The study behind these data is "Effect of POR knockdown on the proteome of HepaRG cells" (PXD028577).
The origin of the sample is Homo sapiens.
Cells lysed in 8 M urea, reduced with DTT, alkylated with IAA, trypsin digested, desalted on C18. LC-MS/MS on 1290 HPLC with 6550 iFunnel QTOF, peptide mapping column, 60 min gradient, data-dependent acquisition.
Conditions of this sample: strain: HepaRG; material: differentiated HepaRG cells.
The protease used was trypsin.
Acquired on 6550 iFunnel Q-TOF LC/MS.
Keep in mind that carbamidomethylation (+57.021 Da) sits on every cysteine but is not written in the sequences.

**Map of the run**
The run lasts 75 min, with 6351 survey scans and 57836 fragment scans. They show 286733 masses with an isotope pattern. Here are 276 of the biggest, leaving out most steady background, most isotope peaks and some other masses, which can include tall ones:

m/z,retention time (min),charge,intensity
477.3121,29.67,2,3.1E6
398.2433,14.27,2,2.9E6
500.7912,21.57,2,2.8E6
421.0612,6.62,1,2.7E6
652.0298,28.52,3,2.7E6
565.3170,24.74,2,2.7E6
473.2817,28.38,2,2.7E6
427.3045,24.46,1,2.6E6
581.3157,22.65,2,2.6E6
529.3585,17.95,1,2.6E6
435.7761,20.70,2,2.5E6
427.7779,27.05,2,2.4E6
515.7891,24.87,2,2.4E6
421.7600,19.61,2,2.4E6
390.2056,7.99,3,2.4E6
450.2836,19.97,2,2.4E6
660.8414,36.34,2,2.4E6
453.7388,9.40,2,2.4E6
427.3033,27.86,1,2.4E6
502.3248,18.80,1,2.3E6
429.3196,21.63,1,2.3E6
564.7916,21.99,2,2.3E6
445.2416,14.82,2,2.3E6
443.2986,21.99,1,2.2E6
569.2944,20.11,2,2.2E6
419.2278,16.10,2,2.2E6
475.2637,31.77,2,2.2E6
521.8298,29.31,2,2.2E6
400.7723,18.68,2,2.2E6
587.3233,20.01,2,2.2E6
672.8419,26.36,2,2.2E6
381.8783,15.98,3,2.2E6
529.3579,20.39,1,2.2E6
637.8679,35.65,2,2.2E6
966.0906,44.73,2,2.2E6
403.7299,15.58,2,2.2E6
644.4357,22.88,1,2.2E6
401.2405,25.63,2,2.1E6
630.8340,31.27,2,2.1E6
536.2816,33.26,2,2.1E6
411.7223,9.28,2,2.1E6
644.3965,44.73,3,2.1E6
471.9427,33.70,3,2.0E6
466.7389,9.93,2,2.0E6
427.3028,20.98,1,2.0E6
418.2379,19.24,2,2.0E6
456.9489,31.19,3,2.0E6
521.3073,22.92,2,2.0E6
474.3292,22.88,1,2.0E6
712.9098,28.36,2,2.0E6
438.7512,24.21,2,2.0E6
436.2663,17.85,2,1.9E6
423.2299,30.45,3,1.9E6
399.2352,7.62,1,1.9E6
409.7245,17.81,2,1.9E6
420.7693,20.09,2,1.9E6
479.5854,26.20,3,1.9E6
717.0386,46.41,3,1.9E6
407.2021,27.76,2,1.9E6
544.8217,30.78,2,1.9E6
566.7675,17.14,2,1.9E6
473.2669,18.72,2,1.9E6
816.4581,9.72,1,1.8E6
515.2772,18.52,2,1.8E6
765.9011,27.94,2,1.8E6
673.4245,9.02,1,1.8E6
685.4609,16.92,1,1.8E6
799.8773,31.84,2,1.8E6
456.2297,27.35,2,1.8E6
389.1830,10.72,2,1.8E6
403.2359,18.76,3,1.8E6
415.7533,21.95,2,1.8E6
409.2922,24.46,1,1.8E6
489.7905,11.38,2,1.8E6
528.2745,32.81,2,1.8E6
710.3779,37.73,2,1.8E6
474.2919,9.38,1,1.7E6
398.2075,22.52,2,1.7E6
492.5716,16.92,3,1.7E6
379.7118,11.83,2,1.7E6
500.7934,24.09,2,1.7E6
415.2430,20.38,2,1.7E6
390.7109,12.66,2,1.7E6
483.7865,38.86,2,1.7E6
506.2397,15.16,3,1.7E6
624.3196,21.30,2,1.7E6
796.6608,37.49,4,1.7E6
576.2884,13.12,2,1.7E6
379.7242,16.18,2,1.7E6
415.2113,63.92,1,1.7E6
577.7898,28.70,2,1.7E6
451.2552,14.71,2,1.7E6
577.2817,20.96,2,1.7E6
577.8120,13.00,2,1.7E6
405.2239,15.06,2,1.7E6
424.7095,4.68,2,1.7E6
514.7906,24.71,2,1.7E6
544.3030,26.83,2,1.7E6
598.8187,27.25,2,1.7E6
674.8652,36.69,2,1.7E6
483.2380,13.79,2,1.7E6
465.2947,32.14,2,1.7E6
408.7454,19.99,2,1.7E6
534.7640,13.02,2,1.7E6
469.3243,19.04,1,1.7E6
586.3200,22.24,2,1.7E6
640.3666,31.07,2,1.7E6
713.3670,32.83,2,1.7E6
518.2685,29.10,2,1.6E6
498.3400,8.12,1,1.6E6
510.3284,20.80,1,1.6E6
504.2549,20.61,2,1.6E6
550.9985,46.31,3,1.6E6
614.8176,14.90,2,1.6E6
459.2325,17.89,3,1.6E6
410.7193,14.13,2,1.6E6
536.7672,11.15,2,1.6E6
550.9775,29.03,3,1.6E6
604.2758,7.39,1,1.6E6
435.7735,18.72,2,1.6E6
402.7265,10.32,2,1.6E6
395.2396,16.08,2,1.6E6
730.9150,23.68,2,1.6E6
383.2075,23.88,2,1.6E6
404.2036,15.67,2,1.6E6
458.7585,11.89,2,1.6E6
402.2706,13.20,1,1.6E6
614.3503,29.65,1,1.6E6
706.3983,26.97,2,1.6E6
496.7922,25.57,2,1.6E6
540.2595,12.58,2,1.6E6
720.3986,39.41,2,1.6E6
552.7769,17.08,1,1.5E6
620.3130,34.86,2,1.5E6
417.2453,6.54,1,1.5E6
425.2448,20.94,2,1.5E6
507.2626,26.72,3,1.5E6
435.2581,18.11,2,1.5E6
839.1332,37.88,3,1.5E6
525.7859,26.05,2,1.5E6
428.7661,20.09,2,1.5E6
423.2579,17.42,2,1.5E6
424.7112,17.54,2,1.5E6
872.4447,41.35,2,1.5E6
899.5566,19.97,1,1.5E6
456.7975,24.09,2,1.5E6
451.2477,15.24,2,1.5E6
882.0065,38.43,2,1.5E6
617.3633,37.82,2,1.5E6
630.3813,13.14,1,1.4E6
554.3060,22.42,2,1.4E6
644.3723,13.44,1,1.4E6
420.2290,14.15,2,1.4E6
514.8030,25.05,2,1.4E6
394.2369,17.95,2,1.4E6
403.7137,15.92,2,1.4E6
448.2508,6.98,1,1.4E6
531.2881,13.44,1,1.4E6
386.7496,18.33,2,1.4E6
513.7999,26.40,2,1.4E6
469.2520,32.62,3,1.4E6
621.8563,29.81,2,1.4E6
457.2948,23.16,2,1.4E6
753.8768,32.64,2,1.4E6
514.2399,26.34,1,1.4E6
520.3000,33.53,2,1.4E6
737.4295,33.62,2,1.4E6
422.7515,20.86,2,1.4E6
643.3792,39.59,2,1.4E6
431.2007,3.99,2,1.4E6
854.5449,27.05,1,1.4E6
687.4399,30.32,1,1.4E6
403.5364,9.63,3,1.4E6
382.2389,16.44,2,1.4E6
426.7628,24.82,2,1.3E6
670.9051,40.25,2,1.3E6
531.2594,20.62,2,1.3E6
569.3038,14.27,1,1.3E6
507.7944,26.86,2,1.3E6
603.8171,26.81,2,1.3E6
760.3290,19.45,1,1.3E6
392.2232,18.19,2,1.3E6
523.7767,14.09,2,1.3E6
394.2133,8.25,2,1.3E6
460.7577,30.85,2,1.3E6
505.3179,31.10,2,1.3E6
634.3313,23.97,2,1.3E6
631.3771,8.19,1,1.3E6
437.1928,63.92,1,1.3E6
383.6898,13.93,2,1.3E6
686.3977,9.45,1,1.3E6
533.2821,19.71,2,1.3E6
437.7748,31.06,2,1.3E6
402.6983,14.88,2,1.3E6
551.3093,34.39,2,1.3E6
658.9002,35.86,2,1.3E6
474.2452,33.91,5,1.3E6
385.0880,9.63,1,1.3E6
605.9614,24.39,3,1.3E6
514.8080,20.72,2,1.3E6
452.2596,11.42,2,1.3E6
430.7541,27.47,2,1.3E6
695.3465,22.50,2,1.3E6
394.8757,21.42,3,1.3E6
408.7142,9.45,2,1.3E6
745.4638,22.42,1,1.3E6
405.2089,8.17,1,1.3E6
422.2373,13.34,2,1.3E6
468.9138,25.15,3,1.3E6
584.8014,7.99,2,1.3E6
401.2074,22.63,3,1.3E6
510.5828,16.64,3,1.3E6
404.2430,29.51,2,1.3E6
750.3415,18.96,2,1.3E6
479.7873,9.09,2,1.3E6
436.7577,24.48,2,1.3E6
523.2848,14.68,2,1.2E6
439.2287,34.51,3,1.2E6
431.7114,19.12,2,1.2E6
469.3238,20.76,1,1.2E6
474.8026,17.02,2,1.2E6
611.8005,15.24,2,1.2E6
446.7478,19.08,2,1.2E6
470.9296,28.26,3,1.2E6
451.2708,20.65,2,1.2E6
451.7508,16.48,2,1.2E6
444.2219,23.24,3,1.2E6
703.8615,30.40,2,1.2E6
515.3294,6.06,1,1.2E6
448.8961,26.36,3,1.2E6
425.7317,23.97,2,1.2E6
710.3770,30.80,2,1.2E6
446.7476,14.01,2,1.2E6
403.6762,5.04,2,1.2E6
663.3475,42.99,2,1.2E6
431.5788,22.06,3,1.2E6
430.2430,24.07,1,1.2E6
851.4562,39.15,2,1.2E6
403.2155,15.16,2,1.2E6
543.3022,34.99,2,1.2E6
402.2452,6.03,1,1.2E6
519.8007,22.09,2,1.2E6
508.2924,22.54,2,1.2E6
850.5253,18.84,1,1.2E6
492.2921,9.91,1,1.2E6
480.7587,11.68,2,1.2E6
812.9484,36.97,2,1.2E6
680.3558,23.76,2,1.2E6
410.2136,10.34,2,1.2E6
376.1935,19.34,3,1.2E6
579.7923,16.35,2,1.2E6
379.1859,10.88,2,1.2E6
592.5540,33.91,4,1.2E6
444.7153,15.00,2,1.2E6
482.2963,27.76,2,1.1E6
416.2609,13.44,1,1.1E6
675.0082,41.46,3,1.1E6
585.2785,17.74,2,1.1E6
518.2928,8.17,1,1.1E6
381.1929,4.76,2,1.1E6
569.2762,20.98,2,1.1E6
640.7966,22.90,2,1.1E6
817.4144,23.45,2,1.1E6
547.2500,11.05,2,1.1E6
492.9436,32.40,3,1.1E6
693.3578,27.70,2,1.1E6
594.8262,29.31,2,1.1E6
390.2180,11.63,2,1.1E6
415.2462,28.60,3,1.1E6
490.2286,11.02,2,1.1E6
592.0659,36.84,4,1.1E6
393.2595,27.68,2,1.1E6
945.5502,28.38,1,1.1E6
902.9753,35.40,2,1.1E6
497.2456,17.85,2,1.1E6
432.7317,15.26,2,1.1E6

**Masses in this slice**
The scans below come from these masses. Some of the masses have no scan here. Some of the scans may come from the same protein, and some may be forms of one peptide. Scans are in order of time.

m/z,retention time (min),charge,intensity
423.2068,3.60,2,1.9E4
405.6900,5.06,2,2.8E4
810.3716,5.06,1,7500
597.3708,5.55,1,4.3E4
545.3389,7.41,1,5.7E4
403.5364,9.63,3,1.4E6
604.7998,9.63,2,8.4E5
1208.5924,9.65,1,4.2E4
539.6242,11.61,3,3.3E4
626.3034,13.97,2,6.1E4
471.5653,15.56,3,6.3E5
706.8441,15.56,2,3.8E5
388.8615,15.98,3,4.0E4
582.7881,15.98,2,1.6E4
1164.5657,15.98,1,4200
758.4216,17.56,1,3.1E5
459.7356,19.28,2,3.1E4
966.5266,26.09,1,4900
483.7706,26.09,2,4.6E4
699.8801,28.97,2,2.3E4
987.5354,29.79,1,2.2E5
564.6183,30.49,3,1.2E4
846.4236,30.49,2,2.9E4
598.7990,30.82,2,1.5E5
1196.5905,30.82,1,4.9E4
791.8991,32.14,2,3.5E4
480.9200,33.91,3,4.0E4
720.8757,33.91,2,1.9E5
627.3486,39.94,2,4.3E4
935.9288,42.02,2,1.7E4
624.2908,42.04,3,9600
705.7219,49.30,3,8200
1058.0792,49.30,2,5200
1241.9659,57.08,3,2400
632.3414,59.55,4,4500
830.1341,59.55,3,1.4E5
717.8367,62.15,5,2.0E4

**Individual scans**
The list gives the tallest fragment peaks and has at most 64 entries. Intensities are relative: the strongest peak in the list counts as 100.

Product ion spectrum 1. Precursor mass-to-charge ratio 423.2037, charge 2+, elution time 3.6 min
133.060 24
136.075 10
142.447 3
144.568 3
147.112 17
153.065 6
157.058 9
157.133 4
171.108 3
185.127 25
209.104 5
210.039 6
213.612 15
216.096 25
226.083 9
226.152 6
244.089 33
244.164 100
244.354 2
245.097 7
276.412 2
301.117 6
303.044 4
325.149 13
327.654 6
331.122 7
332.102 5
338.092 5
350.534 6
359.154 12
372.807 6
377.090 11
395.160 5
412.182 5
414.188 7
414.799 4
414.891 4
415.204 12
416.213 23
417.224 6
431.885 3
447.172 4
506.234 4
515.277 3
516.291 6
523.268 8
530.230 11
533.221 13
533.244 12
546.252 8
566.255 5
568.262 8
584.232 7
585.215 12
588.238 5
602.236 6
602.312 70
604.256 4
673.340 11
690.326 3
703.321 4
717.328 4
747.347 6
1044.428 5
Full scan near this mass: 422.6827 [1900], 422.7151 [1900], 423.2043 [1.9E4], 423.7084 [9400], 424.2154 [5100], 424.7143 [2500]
Ion assignments:
m/z 244.16: y2
m/z 602.31: y6
m/z 244.09: b2
m/z 216.10: a2
m/z 416.21: y4
m/z 147.11: y1
m/z 359.15: internal SVGD
m/z 585.22: b6-NH3
m/z 226.08: b2-H2O
m/z 331.12: b3
m/z 414.19: precursor-H2O^2+
m/z 584.23: b6-H2O
m/z 602.24: b6
m/z 226.15: y2-H2O
m/z 412.18: b4-H2O
m/z 515.28: y5
First choice: DQSVGDPK - confident
From: Lysosome membrane protein 2 (SCARB2, Q14108)

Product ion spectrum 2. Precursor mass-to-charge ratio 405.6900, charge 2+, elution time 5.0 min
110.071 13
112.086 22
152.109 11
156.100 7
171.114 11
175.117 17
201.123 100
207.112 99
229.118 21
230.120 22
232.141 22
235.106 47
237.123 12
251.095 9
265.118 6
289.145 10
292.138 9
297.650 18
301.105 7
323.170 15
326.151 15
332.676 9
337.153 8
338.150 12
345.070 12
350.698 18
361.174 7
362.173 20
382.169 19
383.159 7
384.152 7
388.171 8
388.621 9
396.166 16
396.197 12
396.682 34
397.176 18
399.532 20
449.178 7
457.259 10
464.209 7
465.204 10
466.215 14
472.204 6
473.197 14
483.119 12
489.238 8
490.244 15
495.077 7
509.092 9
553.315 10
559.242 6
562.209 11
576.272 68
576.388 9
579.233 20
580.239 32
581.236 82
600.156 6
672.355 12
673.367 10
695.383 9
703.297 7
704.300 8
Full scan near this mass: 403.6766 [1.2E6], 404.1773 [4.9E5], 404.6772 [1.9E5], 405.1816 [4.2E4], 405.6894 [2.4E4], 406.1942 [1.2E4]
Ion assignments:
m/z 207.11: a2
m/z 576.27: y5
m/z 235.11: b2
m/z 396.68: precursor-H2O^2+
m/z 112.09: R-NH3 immonium
m/z 232.14: y2
m/z 579.23: b5
m/z 362.17: y6^2+
m/z 397.18: precursor-NH3^2+
m/z 175.12: y1
m/z 562.21: b5-NH3
m/z 489.24: y4
m/z 361.17: y3
m/z 472.20: y4-NH3
m/z 559.24: y5-NH3
First choice: SFSQEGR - fairly confident
From: RNA-binding protein RO60 (RO60, P10155)

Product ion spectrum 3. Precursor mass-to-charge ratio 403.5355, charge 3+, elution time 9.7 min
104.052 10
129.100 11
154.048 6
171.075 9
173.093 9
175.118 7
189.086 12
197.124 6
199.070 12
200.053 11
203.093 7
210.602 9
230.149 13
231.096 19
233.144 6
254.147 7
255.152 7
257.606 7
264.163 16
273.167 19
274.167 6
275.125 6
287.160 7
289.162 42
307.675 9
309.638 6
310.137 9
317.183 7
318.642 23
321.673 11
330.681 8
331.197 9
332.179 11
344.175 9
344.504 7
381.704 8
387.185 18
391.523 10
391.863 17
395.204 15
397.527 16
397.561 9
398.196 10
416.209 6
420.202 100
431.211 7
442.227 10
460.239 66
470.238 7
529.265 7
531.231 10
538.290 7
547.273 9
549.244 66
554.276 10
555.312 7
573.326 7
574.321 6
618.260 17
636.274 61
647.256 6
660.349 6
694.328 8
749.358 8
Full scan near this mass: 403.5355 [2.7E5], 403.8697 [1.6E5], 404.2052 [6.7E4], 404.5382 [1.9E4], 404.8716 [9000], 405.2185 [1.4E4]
Ion assignments:
m/z 420.20: y3
m/z 460.24: b4
m/z 549.24: y4
m/z 636.27: y5
m/z 289.16: y2
m/z 318.64: y5^2+
m/z 231.10: internal TE
m/z 618.26: y5-H2O
m/z 397.53: precursor-H2O^3+
m/z 395.20: b7^2+
m/z 230.15: b2
m/z 321.67: b6-H2O^2+
m/z 442.23: b4-H2O
m/z 554.28: y9^2+
m/z 531.23: y4-H2O
m/z 104.05: M immonium
m/z 331.20: b3
m/z 210.60: y3^2+
m/z 749.36: y6
m/z 330.68: b6^2+
m/z 555.31: b5-H2O
m/z 431.21: internal TEIS
m/z 175.12: y1
m/z 573.33: b5
m/z 309.64: y5-H2O^2+
m/z 660.35: b6
m/z 275.13: y4^2+
First choice: TKTEISEMNR - confident
From: Keratin, type II cytoskeletal 8 (KRT8, P05787) (or a close relative)

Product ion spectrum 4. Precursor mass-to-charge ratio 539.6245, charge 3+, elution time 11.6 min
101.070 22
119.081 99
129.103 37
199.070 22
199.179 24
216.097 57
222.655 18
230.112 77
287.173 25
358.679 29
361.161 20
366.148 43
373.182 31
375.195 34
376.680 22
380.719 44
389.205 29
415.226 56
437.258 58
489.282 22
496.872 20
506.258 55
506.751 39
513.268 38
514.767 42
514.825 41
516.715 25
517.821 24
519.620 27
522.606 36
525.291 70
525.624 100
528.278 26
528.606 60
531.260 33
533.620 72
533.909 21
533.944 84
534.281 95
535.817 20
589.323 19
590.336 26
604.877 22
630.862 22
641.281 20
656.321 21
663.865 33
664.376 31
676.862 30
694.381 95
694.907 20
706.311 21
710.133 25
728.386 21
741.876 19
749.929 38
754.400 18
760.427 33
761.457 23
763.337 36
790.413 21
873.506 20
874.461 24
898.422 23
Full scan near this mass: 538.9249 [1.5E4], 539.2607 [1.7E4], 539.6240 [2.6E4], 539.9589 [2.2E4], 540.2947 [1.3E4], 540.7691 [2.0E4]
Ion assignments:
m/z 534.28: precursor-NH3^3+ 13C
m/z 694.38: y11^2+
m/z 533.94: precursor-NH3^3+
m/z 230.11: b2
m/z 533.62: precursor-H2O^3+
m/z 437.26: y7^2+
m/z 506.26: b8-NH3^2+
m/z 380.72: y6^2+
m/z 514.77: b8^2+
m/z 129.10: y1-H2O
m/z 375.20: y3
m/z 760.43: y6
m/z 101.07: Q immonium
m/z 873.51: y7
m/z 589.32: y5
First choice: TQEKEQIK[+43.0058]TLNNK - doubtful
From: Keratin, type II cytoskeletal 8 (KRT8, P05787) (or a close relative), if the peptide is right

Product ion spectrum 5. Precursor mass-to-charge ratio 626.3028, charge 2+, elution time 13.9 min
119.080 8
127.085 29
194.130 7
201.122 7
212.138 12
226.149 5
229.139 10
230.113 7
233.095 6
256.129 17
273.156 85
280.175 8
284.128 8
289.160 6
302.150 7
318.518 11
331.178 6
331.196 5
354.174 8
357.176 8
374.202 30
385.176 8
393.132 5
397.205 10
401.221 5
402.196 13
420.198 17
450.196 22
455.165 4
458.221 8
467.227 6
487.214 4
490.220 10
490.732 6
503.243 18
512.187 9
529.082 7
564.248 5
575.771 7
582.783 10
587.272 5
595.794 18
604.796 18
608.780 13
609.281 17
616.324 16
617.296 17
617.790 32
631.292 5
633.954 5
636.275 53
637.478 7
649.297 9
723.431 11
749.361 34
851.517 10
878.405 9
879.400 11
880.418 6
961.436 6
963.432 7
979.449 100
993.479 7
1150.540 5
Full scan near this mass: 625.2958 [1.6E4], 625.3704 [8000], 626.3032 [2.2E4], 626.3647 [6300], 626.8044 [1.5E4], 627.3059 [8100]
Compared with scan 3, the neutral mass is about 43.01 Da heavier. Recurring here: scan 3's y2, y3, y5 and y6. Moved by the same mass, divided by the ion's charge: scan 3's b2 to 273.16, b3 to 374.20, b4 to 503.24, b5 to 616.32, y9^2+ to 575.77.
Ion assignments:
m/z 979.45: y8
m/z 273.16: b2
m/z 636.28: y5
m/z 749.36: y6
m/z 617.79: precursor-NH3^2+
m/z 374.20: b3
m/z 503.24: b4
m/z 420.20: y3
m/z 617.30: precursor-H2O^2+
m/z 256.13: b2-NH3
m/z 616.32: b5
m/z 402.20: internal K[+43.0058]TE
m/z 490.22: y8^2+
m/z 878.41: y7
m/z 357.18: b3-NH3
m/z 963.43: b8
m/z 201.12: internal IS
m/z 575.77: y9^2+
m/z 289.16: y2
m/z 961.44: y8-H2O
m/z 1150.54: y9
First choice: TK[+43.0058]TEISEMNR - leaning / [+43.0058]-TKTEISEMNR - doubtful
The site of the modification is ambiguous.
From: Keratin, type II cytoskeletal 8 (KRT8, P05787) (or a close relative)

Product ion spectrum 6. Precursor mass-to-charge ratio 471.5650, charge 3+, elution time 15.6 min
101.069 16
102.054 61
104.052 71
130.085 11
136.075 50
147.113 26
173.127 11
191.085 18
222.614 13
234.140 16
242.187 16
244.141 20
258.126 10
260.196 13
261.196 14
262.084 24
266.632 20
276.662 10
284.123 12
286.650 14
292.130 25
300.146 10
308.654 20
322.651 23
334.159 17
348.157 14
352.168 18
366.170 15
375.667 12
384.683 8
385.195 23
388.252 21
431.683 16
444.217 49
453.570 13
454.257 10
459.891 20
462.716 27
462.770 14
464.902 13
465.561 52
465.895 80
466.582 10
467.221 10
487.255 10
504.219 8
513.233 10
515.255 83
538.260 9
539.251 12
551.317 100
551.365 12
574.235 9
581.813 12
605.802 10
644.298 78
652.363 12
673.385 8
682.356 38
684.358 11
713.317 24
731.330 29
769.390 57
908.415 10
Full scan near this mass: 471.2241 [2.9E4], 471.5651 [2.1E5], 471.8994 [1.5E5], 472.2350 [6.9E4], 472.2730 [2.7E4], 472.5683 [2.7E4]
Ion assignments:
m/z 551.32: y4
m/z 515.26: b5
m/z 465.90: precursor-NH3^3+
m/z 644.30: b6
m/z 104.05: M immonium
m/z 102.05: E immonium
m/z 769.39: y6
m/z 465.56: precursor-H2O^3+
m/z 136.08: Y immonium
m/z 444.22: b4
m/z 682.36: y5
m/z 731.33: b7
m/z 147.11: y1
m/z 292.13: internal YQ
m/z 713.32: b7-H2O
m/z 385.20: y6^2+
m/z 322.65: b6^2+
m/z 388.25: y3
m/z 244.14: b2
m/z 242.19: y2-H2O
m/z 431.68: b8^2+
m/z 101.07: Q immonium
m/z 366.17: b7^2+
m/z 222.61: b4^2+
m/z 260.20: y2
m/z 130.09: y1-NH3
m/z 504.22: b9-H2O^2+
First choice: SRAEAESMYQIK - confident
From: Keratin, type II cytoskeletal 8 (KRT8, P05787) (or a close relative)

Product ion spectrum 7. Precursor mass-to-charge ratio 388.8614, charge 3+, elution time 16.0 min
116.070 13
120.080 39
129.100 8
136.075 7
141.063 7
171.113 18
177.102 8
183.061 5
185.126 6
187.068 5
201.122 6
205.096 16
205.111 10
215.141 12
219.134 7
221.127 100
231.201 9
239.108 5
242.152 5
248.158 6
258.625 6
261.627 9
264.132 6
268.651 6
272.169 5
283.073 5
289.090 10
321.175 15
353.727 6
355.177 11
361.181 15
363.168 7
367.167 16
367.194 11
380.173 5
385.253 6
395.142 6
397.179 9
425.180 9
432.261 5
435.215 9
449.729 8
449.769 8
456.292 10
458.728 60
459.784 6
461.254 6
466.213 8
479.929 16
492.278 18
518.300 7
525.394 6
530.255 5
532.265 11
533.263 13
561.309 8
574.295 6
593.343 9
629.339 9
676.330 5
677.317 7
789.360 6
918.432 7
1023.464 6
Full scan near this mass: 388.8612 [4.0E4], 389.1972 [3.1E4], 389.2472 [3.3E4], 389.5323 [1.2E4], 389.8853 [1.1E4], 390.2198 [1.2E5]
Ion assignments:
m/z 221.13: a2
m/z 458.73: y8^2+
m/z 120.08: F immonium
m/z 492.28: y4
m/z 116.07: y2-NH3^2+
m/z 355.18: y9^3+
m/z 532.27: y9^2+
m/z 425.18: internal GETH
m/z 629.34: y5
m/z 449.73: y8-H2O^2+
m/z 129.10: y1-H2O
m/z 248.16: y2
First choice: TFGETHPFTK - confident
From: Leukotriene A-4 hydrolase (LTA4H, P09960)

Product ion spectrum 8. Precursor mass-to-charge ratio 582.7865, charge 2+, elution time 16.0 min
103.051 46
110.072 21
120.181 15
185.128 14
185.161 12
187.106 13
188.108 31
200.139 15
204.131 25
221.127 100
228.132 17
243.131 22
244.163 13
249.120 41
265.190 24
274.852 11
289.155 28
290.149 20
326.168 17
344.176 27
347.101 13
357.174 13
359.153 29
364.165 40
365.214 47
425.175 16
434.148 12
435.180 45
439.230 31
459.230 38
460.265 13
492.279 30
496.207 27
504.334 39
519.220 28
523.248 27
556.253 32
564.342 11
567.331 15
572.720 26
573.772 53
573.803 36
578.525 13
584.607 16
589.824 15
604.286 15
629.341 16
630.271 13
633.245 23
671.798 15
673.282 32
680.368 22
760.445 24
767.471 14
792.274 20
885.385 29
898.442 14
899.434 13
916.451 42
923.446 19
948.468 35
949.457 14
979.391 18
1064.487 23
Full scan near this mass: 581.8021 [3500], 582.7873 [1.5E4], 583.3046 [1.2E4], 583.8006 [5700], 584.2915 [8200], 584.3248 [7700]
Ion assignments:
m/z 221.13: a2
m/z 573.77: precursor-H2O^2+
m/z 435.18: b4
m/z 916.45: y8
m/z 249.12: b2
m/z 673.28: b6
m/z 492.28: y4
m/z 523.25: y9-H2O^2+
m/z 110.07: H immonium
m/z 425.18: internal GETH
m/z 629.34: y5
m/z 898.44: y8-H2O
m/z 899.43: y8-NH3
First choice: TFGETHPFTK - fairly confident
From: Leukotriene A-4 hydrolase (LTA4H, P09960)

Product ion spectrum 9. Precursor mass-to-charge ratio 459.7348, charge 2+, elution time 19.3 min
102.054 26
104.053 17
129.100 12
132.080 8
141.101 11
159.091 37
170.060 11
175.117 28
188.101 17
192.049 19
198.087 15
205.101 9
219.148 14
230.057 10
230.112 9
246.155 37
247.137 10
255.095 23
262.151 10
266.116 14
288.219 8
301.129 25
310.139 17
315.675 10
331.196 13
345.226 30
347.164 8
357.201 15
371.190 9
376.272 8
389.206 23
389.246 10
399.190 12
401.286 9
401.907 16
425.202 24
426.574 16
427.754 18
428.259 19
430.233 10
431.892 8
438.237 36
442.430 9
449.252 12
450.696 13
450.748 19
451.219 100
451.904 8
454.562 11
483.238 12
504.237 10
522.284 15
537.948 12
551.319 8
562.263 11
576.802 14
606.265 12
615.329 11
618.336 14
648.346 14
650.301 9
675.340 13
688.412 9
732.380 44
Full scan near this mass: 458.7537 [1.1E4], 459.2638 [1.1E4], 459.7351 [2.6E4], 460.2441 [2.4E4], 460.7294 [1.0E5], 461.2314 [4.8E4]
Ion assignments:
m/z 451.22: precursor-NH3^2+
m/z 732.38: y6
m/z 159.09: W immonium
m/z 246.16: y2
m/z 345.23: y3
m/z 175.12: y1
m/z 301.13: b2
m/z 618.34: y5
First choice: WNCLVAR - fairly confident
From: Dipeptidyl peptidase 4 (DPP4, P27487)

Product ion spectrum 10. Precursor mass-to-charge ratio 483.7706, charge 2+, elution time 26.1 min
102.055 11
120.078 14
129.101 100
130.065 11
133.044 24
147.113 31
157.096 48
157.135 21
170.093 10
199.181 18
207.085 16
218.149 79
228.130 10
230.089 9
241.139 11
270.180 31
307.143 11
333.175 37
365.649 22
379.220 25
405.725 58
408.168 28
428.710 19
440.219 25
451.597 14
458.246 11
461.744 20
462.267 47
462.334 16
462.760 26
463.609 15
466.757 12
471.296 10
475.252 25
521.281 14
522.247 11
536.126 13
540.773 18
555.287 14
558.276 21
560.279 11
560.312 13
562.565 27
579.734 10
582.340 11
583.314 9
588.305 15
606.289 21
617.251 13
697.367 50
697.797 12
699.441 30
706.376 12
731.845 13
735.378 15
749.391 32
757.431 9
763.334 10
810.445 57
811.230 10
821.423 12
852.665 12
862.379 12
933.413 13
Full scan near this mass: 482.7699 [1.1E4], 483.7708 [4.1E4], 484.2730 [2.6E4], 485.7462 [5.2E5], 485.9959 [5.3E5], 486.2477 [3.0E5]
Ion assignments:
m/z 129.10: a1
m/z 218.15: y2
m/z 405.73: y8^2+
m/z 810.45: y8
m/z 697.37: y7
m/z 157.10: b1
m/z 333.18: y3
m/z 749.39: b7
m/z 270.18: b2
m/z 147.11: y1
m/z 475.25: precursor-NH3^2+
m/z 521.28: b5
m/z 583.31: y5
First choice: [+43.0058]-ILGGHLDAK - fairly confident
From: Haptoglobin (HP, P00738) (or a close relative)

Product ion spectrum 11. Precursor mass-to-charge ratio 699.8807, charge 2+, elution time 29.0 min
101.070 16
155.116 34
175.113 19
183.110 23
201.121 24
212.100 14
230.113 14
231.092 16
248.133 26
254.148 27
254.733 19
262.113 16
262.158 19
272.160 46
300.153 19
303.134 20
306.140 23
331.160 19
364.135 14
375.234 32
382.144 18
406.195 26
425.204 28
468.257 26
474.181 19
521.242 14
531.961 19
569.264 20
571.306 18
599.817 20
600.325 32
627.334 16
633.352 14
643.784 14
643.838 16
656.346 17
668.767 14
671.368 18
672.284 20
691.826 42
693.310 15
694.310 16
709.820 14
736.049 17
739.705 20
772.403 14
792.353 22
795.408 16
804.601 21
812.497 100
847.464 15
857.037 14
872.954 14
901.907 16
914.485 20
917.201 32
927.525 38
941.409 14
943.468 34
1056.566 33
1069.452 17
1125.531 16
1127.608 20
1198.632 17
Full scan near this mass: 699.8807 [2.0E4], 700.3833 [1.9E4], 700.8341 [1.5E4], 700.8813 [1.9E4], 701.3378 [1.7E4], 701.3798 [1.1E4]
Ion assignments:
m/z 812.50: y7
m/z 272.16: b3
m/z 927.53: y8
m/z 1056.57: y9
m/z 375.23: y3
m/z 254.15: b3-H2O
m/z 201.12: b2
m/z 183.11: b2-H2O
m/z 1127.61: y10
m/z 1198.63: y11
m/z 101.07: Q immonium
m/z 230.11: internal SAA
First choice: LSAAEDPLVQSLR - confident
From: Lanosterol synthase (LSS, P48449)

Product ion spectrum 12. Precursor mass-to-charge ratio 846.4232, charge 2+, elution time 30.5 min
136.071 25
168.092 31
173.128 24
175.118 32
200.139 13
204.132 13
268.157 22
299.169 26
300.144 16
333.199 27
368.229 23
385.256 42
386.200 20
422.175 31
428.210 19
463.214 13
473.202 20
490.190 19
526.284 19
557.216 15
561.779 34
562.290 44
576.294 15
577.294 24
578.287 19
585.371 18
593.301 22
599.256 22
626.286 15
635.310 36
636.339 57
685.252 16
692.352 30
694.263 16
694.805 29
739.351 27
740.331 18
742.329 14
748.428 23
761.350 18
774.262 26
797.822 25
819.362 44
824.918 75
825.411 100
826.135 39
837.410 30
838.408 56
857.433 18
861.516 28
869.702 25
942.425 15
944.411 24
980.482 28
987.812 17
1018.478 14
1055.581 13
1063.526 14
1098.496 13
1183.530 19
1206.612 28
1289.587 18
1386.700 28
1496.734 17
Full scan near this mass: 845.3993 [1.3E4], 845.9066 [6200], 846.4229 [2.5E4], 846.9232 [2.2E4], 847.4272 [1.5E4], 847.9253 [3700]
Ion assignments:
m/z 636.34: y11^2+
m/z 385.26: y3
m/z 175.12: y1
m/z 837.41: precursor-H2O^2+
m/z 1386.70: y12
m/z 861.52: y7
m/z 944.41: b8
m/z 748.43: y6
m/z 368.23: y3-NH3
m/z 490.19: b4-H2O
m/z 1289.59: b11-H2O
m/z 585.37: y5
m/z 694.26: b6
m/z 1055.58: y9
First choice: [+43.0058]-YVDSEGHLYTVPIR - fairly confident
From: Caveolin-1 (CAV1, Q03135)

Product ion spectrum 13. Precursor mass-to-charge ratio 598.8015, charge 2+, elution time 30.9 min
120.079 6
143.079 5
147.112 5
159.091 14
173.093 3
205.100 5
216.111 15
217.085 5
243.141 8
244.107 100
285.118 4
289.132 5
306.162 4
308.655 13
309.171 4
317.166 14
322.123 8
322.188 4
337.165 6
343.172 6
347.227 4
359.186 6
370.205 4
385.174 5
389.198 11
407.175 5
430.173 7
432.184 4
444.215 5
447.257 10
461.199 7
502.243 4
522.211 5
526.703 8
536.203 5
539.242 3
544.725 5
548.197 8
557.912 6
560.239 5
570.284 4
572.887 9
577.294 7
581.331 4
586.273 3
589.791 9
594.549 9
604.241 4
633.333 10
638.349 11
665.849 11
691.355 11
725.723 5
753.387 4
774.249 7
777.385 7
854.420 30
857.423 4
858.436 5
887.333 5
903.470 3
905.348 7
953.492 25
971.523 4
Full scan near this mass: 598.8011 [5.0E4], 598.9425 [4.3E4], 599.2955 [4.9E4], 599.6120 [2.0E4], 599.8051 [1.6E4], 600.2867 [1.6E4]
Ion assignments:
m/z 244.11: b2
m/z 854.42: y8
m/z 953.49: y9
m/z 216.11: a2
m/z 159.09: W immonium
m/z 638.35: y6
m/z 589.79: precursor-H2O^2+
m/z 120.08: F immonium
m/z 343.17: b3
m/z 147.11: y1
m/z 570.28: y10^2+
m/z 753.39: y7
m/z 581.33: y5
m/z 347.23: y3
First choice: GWVTDGFSSLK - confident
From: Apolipoprotein C-III (APOC3, P02656)

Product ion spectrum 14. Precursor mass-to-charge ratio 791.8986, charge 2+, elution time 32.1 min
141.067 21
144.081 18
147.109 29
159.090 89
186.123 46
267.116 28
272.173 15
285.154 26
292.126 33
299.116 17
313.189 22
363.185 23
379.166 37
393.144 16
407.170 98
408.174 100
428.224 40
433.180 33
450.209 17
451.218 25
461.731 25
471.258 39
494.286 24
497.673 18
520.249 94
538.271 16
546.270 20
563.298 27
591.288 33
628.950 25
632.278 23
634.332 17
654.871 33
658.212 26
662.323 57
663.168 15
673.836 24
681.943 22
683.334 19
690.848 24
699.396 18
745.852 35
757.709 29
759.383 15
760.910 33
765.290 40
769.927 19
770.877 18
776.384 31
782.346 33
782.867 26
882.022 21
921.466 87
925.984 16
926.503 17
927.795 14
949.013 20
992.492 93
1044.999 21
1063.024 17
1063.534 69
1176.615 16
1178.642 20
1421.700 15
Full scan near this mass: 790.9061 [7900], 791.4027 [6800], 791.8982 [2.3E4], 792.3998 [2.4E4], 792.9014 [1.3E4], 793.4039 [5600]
Ion assignments:
m/z 407.17: b3
m/z 520.25: b4
m/z 992.49: y9
m/z 159.09: W immonium
m/z 921.47: y8
m/z 1063.53: y10
m/z 662.32: b6
m/z 428.22: internal GWLA
m/z 591.29: b5
m/z 147.11: y1
m/z 363.19: y3
m/z 634.33: a6
m/z 1176.62: y11
m/z 759.38: b7
First choice: YGWLAAPQAYVSEK - fairly confident
From: 1,4-alpha-glucan-branching enzyme (GBE1, Q04446)

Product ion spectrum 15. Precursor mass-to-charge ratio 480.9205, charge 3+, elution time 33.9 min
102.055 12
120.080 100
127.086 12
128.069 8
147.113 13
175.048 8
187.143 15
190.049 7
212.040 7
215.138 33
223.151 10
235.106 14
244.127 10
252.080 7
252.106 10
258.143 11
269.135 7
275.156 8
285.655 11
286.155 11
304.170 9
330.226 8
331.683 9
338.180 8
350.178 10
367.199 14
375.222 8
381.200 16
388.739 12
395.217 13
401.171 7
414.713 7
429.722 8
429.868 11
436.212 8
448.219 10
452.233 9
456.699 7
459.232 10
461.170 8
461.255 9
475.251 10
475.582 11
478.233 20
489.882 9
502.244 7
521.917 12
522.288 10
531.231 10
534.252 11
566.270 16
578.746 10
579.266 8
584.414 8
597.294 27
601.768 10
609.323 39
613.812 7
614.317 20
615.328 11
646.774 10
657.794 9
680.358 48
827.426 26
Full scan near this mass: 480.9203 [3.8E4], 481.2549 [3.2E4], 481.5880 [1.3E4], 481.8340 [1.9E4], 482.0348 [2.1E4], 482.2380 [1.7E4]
Ion assignments:
m/z 120.08: F immonium
m/z 680.36: y6
m/z 609.32: y5
m/z 215.14: b2
m/z 597.29: b5-NH3
m/z 827.43: y7
m/z 614.32: b5
m/z 381.20: b6^2+
m/z 187.14: a2
m/z 235.11: internal SF
m/z 147.11: y1
m/z 475.58: precursor-NH3^3+ 13C
m/z 522.29: y4
m/z 244.13: y2-H2O
m/z 475.25: precursor-NH3^3+
m/z 331.68: y6-H2O^2+
m/z 375.22: y3
m/z 613.81: y10^2+
First choice: TLNNK[+43.0058]FASFIDK - fairly confident
From: Keratin, type II cytoskeletal 8 (KRT8, P05787) (or a close relative)

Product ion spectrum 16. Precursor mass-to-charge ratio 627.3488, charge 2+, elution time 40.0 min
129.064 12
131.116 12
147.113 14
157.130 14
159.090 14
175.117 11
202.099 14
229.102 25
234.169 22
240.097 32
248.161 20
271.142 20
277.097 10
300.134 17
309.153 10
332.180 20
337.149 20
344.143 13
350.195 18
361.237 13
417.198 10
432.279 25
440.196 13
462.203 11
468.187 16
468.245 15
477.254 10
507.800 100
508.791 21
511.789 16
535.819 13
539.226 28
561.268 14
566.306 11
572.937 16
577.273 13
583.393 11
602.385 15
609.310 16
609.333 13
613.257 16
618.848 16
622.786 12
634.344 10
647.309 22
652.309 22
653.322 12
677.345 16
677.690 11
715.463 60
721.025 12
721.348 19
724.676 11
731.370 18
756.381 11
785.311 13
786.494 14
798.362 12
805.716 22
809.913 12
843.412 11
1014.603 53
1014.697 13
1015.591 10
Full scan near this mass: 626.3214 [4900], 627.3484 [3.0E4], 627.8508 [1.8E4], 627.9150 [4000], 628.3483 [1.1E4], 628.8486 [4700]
Ion assignments:
m/z 507.80: y10^2+
m/z 715.46: y7
m/z 1014.60: y10
m/z 240.10: b2
m/z 539.23: b5
m/z 432.28: y4
m/z 652.31: b6
m/z 337.15: b3
m/z 248.16: y2
m/z 300.13: internal PMA
m/z 468.19: b4
m/z 602.39: y6
m/z 147.11: y1
m/z 786.49: y8
m/z 440.20: a4
m/z 361.24: y3
m/z 309.15: a3
First choice: [-17.0265]-QQPMALAVALTK - confident
From: Lysosomal alpha-glucosidase (GAA, P10253)

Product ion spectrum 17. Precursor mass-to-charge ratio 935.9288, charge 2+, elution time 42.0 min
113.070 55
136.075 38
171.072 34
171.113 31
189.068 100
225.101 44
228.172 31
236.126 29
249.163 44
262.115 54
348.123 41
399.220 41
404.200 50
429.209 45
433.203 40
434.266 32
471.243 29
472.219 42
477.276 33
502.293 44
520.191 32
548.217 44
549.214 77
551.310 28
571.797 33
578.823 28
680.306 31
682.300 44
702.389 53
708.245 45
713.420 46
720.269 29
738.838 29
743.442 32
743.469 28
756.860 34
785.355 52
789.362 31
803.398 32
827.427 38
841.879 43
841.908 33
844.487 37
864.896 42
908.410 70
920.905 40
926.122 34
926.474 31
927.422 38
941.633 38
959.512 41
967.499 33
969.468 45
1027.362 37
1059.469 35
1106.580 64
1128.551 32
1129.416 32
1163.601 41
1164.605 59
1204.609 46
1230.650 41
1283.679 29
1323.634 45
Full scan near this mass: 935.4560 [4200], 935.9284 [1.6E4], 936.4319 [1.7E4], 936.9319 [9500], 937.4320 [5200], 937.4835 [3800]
Ion assignments:
m/z 189.07: b2
m/z 1106.58: y10
m/z 1164.61: y11 13C
m/z 785.36: y14^2+
m/z 708.25: b6
m/z 1323.63: y12
m/z 502.29: y4
m/z 548.22: b5
m/z 1163.60: y11
m/z 959.51: y9
m/z 399.22: internal ALDV
m/z 927.42: precursor-NH3^2+
m/z 844.49: y8
m/z 1027.36: b9
m/z 841.91: y15^2+
m/z 520.19: internal LDMC
m/z 743.44: y7
First choice: GMLDMCGFDTGALDVIR - confident
From: RNA-binding protein RO60 (RO60, P10155)

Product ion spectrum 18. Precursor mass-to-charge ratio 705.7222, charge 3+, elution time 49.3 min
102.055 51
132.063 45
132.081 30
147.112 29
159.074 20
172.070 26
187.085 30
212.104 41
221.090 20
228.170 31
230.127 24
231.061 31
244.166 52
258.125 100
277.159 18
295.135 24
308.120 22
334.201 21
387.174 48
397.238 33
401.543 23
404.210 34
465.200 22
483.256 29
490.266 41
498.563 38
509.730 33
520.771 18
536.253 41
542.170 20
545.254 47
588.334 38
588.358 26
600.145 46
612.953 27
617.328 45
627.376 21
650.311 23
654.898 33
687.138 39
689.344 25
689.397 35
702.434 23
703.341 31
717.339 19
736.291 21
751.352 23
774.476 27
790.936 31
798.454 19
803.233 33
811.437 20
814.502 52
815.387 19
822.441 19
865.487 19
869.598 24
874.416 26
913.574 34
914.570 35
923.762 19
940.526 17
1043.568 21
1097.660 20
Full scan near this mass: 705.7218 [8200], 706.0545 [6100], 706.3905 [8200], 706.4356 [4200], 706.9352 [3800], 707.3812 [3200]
Ion assignments:
m/z 258.13: b2
m/z 814.50: y7
m/z 102.06: E immonium
m/z 588.33: y5
m/z 914.57: y8 13C
m/z 689.40: y13-H2O^2+
m/z 404.21: y3
m/z 913.57: y8
m/z 654.90: y12^2+
m/z 147.11: y1
m/z 230.13: a2
First choice: AWELYGSPNALVLLIAQEK - fairly confident
From: Glutathione synthetase (GSS, P48637)

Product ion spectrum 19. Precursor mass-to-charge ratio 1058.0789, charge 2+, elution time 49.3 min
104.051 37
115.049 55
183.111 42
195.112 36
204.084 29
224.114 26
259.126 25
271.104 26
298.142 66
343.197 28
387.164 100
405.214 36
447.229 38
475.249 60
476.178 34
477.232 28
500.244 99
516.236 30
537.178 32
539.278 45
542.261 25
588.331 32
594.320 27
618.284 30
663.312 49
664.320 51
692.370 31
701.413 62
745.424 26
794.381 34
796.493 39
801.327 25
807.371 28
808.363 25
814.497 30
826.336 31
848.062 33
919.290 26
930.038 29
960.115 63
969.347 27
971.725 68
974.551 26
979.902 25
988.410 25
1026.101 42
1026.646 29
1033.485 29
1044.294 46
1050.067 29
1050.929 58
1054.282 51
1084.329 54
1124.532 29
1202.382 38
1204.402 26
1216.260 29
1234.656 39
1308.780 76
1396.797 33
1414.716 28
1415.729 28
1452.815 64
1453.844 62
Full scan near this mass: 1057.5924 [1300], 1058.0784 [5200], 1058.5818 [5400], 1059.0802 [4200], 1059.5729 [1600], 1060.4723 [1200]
Ion assignments:
m/z 387.16: b3
m/z 500.24: b4
m/z 1308.78: y12
m/z 1452.82: y14
m/z 701.41: y6
m/z 475.25: y4
m/z 663.31: b5
m/z 796.49: y7-H2O
m/z 588.33: y5
m/z 814.50: y7
m/z 1026.65: y9
m/z 1415.73: b13 13C
m/z 807.37: b7
m/z 1414.72: b13
m/z 259.13: y2-NH3
First choice: AWELYGSPNALVLLIAQEK - confident
From: Glutathione synthetase (GSS, P48637)

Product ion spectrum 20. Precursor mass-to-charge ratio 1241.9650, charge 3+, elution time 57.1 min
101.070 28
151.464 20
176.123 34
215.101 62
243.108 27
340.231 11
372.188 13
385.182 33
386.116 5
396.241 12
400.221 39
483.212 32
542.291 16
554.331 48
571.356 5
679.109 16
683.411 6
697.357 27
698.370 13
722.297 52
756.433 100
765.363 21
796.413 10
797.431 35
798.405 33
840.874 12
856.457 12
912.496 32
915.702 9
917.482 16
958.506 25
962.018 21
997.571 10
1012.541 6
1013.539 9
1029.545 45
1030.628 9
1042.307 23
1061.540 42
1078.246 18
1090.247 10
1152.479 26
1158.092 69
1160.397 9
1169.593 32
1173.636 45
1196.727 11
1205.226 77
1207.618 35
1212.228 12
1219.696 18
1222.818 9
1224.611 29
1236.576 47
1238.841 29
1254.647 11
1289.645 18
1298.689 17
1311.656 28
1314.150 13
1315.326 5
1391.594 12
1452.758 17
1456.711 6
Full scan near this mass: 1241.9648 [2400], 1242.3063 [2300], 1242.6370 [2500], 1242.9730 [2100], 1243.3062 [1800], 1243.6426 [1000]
Ion assignments:
m/z 756.43: y7
m/z 554.33: y5-NH3
m/z 1029.55: y10
m/z 1207.62: b12-NH3
m/z 385.18: b4
m/z 1169.59: y25-H2O^2+
m/z 1224.61: b12
m/z 1311.66: b13
m/z 101.07: Q immonium
m/z 697.36: b7
m/z 243.11: b2
m/z 958.51: y9
m/z 372.19: internal AVNS
m/z 571.36: y5
First choice: [+43.0058]-AQAALQAVNSVQSGNLALAASAAAVDAGMAMAGQSPVLR - tentative
From: Polypyrimidine tract-binding protein 1 (PTBP1, P26599), if the peptide is right

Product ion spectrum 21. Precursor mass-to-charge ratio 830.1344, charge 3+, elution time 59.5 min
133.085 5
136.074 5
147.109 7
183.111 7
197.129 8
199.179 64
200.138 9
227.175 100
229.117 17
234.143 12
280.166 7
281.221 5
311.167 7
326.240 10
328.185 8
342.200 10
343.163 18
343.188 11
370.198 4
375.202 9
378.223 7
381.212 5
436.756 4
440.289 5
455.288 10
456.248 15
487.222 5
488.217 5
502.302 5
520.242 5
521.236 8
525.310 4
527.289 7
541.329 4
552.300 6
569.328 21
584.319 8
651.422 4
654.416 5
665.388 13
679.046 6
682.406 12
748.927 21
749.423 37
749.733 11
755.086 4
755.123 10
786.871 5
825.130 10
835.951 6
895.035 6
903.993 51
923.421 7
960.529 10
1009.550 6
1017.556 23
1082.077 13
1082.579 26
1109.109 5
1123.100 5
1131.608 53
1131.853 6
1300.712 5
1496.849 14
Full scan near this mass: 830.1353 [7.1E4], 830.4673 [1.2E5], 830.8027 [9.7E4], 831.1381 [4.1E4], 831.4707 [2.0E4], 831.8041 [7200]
Ion assignments:
m/z 227.18: b2
m/z 199.18: a2
m/z 1131.61: y19^2+
m/z 903.99: y15^2+
m/z 749.42: y13^2+ 13C
m/z 1082.58: y18^2+ 13C
m/z 1017.56: y17^2+
m/z 569.33: b5
m/z 748.93: y13^2+
m/z 343.16: internal VEN
m/z 229.12: internal VE
m/z 1496.85: y13
m/z 1082.08: y18^2+
m/z 665.39: b6-NH3
m/z 234.14: y2
m/z 682.41: b6
m/z 326.24: b3
m/z 960.53: y16^2+
m/z 455.29: b4
m/z 342.20: internal IVE
m/z 375.20: internal NLF
m/z 197.13: internal PV
m/z 328.19: internal LDV
m/z 552.30: b5-NH3
m/z 136.07: Y immonium
m/z 654.42: a6
m/z 1123.10: y19-NH3^2+
m/z 1300.71: y11
m/z 381.21: y3
m/z 541.33: a5
m/z 436.76: y7^2+
First choice: IIVENLFYPVTLDVLHQIFSK - confident
From: Polypyrimidine tract-binding protein 1 (PTBP1, P26599)

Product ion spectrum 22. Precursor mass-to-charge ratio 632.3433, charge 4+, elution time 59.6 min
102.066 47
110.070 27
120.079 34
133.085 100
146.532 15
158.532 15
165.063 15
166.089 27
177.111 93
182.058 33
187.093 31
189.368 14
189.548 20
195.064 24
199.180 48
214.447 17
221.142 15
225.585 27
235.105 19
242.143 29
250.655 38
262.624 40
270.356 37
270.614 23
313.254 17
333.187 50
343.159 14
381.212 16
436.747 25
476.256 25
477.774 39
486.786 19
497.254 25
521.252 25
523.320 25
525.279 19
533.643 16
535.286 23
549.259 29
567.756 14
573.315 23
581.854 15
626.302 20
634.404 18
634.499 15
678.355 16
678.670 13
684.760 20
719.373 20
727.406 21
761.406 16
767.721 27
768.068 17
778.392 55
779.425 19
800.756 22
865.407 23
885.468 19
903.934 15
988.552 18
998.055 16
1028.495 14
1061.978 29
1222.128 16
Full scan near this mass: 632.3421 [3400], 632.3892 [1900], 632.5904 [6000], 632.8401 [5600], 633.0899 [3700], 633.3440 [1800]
Ion assignments: no ion series assigned
First choice: unassigned

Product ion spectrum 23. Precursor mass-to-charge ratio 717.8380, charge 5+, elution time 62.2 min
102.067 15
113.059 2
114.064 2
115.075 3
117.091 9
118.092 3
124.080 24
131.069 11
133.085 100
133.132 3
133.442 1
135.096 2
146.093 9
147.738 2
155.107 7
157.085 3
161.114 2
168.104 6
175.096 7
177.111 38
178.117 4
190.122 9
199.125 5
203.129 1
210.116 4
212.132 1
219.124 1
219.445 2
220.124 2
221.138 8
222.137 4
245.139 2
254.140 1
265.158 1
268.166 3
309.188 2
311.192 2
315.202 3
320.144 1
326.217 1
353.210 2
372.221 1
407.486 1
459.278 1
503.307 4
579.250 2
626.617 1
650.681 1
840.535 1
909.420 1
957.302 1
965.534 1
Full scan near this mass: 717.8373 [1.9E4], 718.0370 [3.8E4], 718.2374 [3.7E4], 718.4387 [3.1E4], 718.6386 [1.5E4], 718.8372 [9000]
Ion assignments: no ion series assigned
First choice: no confident match

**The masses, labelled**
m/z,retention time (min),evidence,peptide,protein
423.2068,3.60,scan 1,DQSVGDPK,SCARB2
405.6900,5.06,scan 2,SFSQEGR,RO60
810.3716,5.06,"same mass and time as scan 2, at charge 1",SFSQEGR,RO60
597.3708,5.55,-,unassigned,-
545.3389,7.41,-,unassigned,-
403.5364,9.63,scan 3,TKTEISEMNR,KRT8 (or a close relative)
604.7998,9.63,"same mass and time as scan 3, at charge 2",TKTEISEMNR,KRT8 (or a close relative)
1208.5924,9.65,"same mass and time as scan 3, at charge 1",TKTEISEMNR,KRT8 (or a close relative)
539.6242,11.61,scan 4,TQEKEQIK[+43.0058]TLNNK (only a guess),"KRT8 (or a close relative), if the peptide is right"
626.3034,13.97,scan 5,TK[+43.0058]TEISEMNR (site uncertain),KRT8 (or a close relative)
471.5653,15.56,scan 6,SRAEAESMYQIK,KRT8 (or a close relative)
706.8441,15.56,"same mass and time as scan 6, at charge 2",SRAEAESMYQIK,KRT8 (or a close relative)
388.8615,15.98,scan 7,TFGETHPFTK,LTA4H
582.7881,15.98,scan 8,TFGETHPFTK,LTA4H
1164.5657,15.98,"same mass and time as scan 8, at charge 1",TFGETHPFTK,LTA4H
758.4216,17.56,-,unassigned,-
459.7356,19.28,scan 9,WNCLVAR,DPP4
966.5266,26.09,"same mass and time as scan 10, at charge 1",[+43.0058]-ILGGHLDAK,HP (or a close relative)
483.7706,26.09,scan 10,[+43.0058]-ILGGHLDAK,HP (or a close relative)
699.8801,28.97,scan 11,LSAAEDPLVQSLR,LSS
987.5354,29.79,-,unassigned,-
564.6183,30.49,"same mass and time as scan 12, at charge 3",[+43.0058]-YVDSEGHLYTVPIR,CAV1
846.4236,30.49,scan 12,[+43.0058]-YVDSEGHLYTVPIR,CAV1
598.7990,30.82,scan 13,GWVTDGFSSLK,APOC3
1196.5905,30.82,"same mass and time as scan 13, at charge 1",GWVTDGFSSLK,APOC3
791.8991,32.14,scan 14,YGWLAAPQAYVSEK,GBE1
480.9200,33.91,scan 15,TLNNK[+43.0058]FASFIDK,KRT8 (or a close relative)
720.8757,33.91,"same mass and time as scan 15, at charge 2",TLNNK[+43.0058]FASFIDK,KRT8 (or a close relative)
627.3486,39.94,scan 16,[-17.0265]-QQPMALAVALTK,GAA
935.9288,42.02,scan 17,GMLDMCGFDTGALDVIR,RO60
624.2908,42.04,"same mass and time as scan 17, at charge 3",GMLDMCGFDTGALDVIR,RO60
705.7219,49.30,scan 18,AWELYGSPNALVLLIAQEK,GSS
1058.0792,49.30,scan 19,AWELYGSPNALVLLIAQEK,GSS
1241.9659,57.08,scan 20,[+43.0058]-AQAALQAVNSVQSGNLALAASAAAVDAGMAMAGQSPVLR (only a guess),"PTBP1, if the peptide is right"
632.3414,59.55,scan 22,unassigned,-
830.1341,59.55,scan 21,IIVENLFYPVTLDVLHQIFSK,PTBP1
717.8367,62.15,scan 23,unassigned,-

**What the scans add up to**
- Scans 2 and 17: 2 peptides of RNA-binding protein RO60 (RO60, P10155). These scans cover residues 79-85 and 515-531 of its 538 residues.
- Scans 3, 5, 6 and 15: 3 peptides of Keratin, type II cytoskeletal 8 (KRT8, P05787). These scans cover residues 97-108, 274-285 and 303-312 of its 483 residues. 1 of the peptides could also come from a close relative. Scan 4 may belong here too.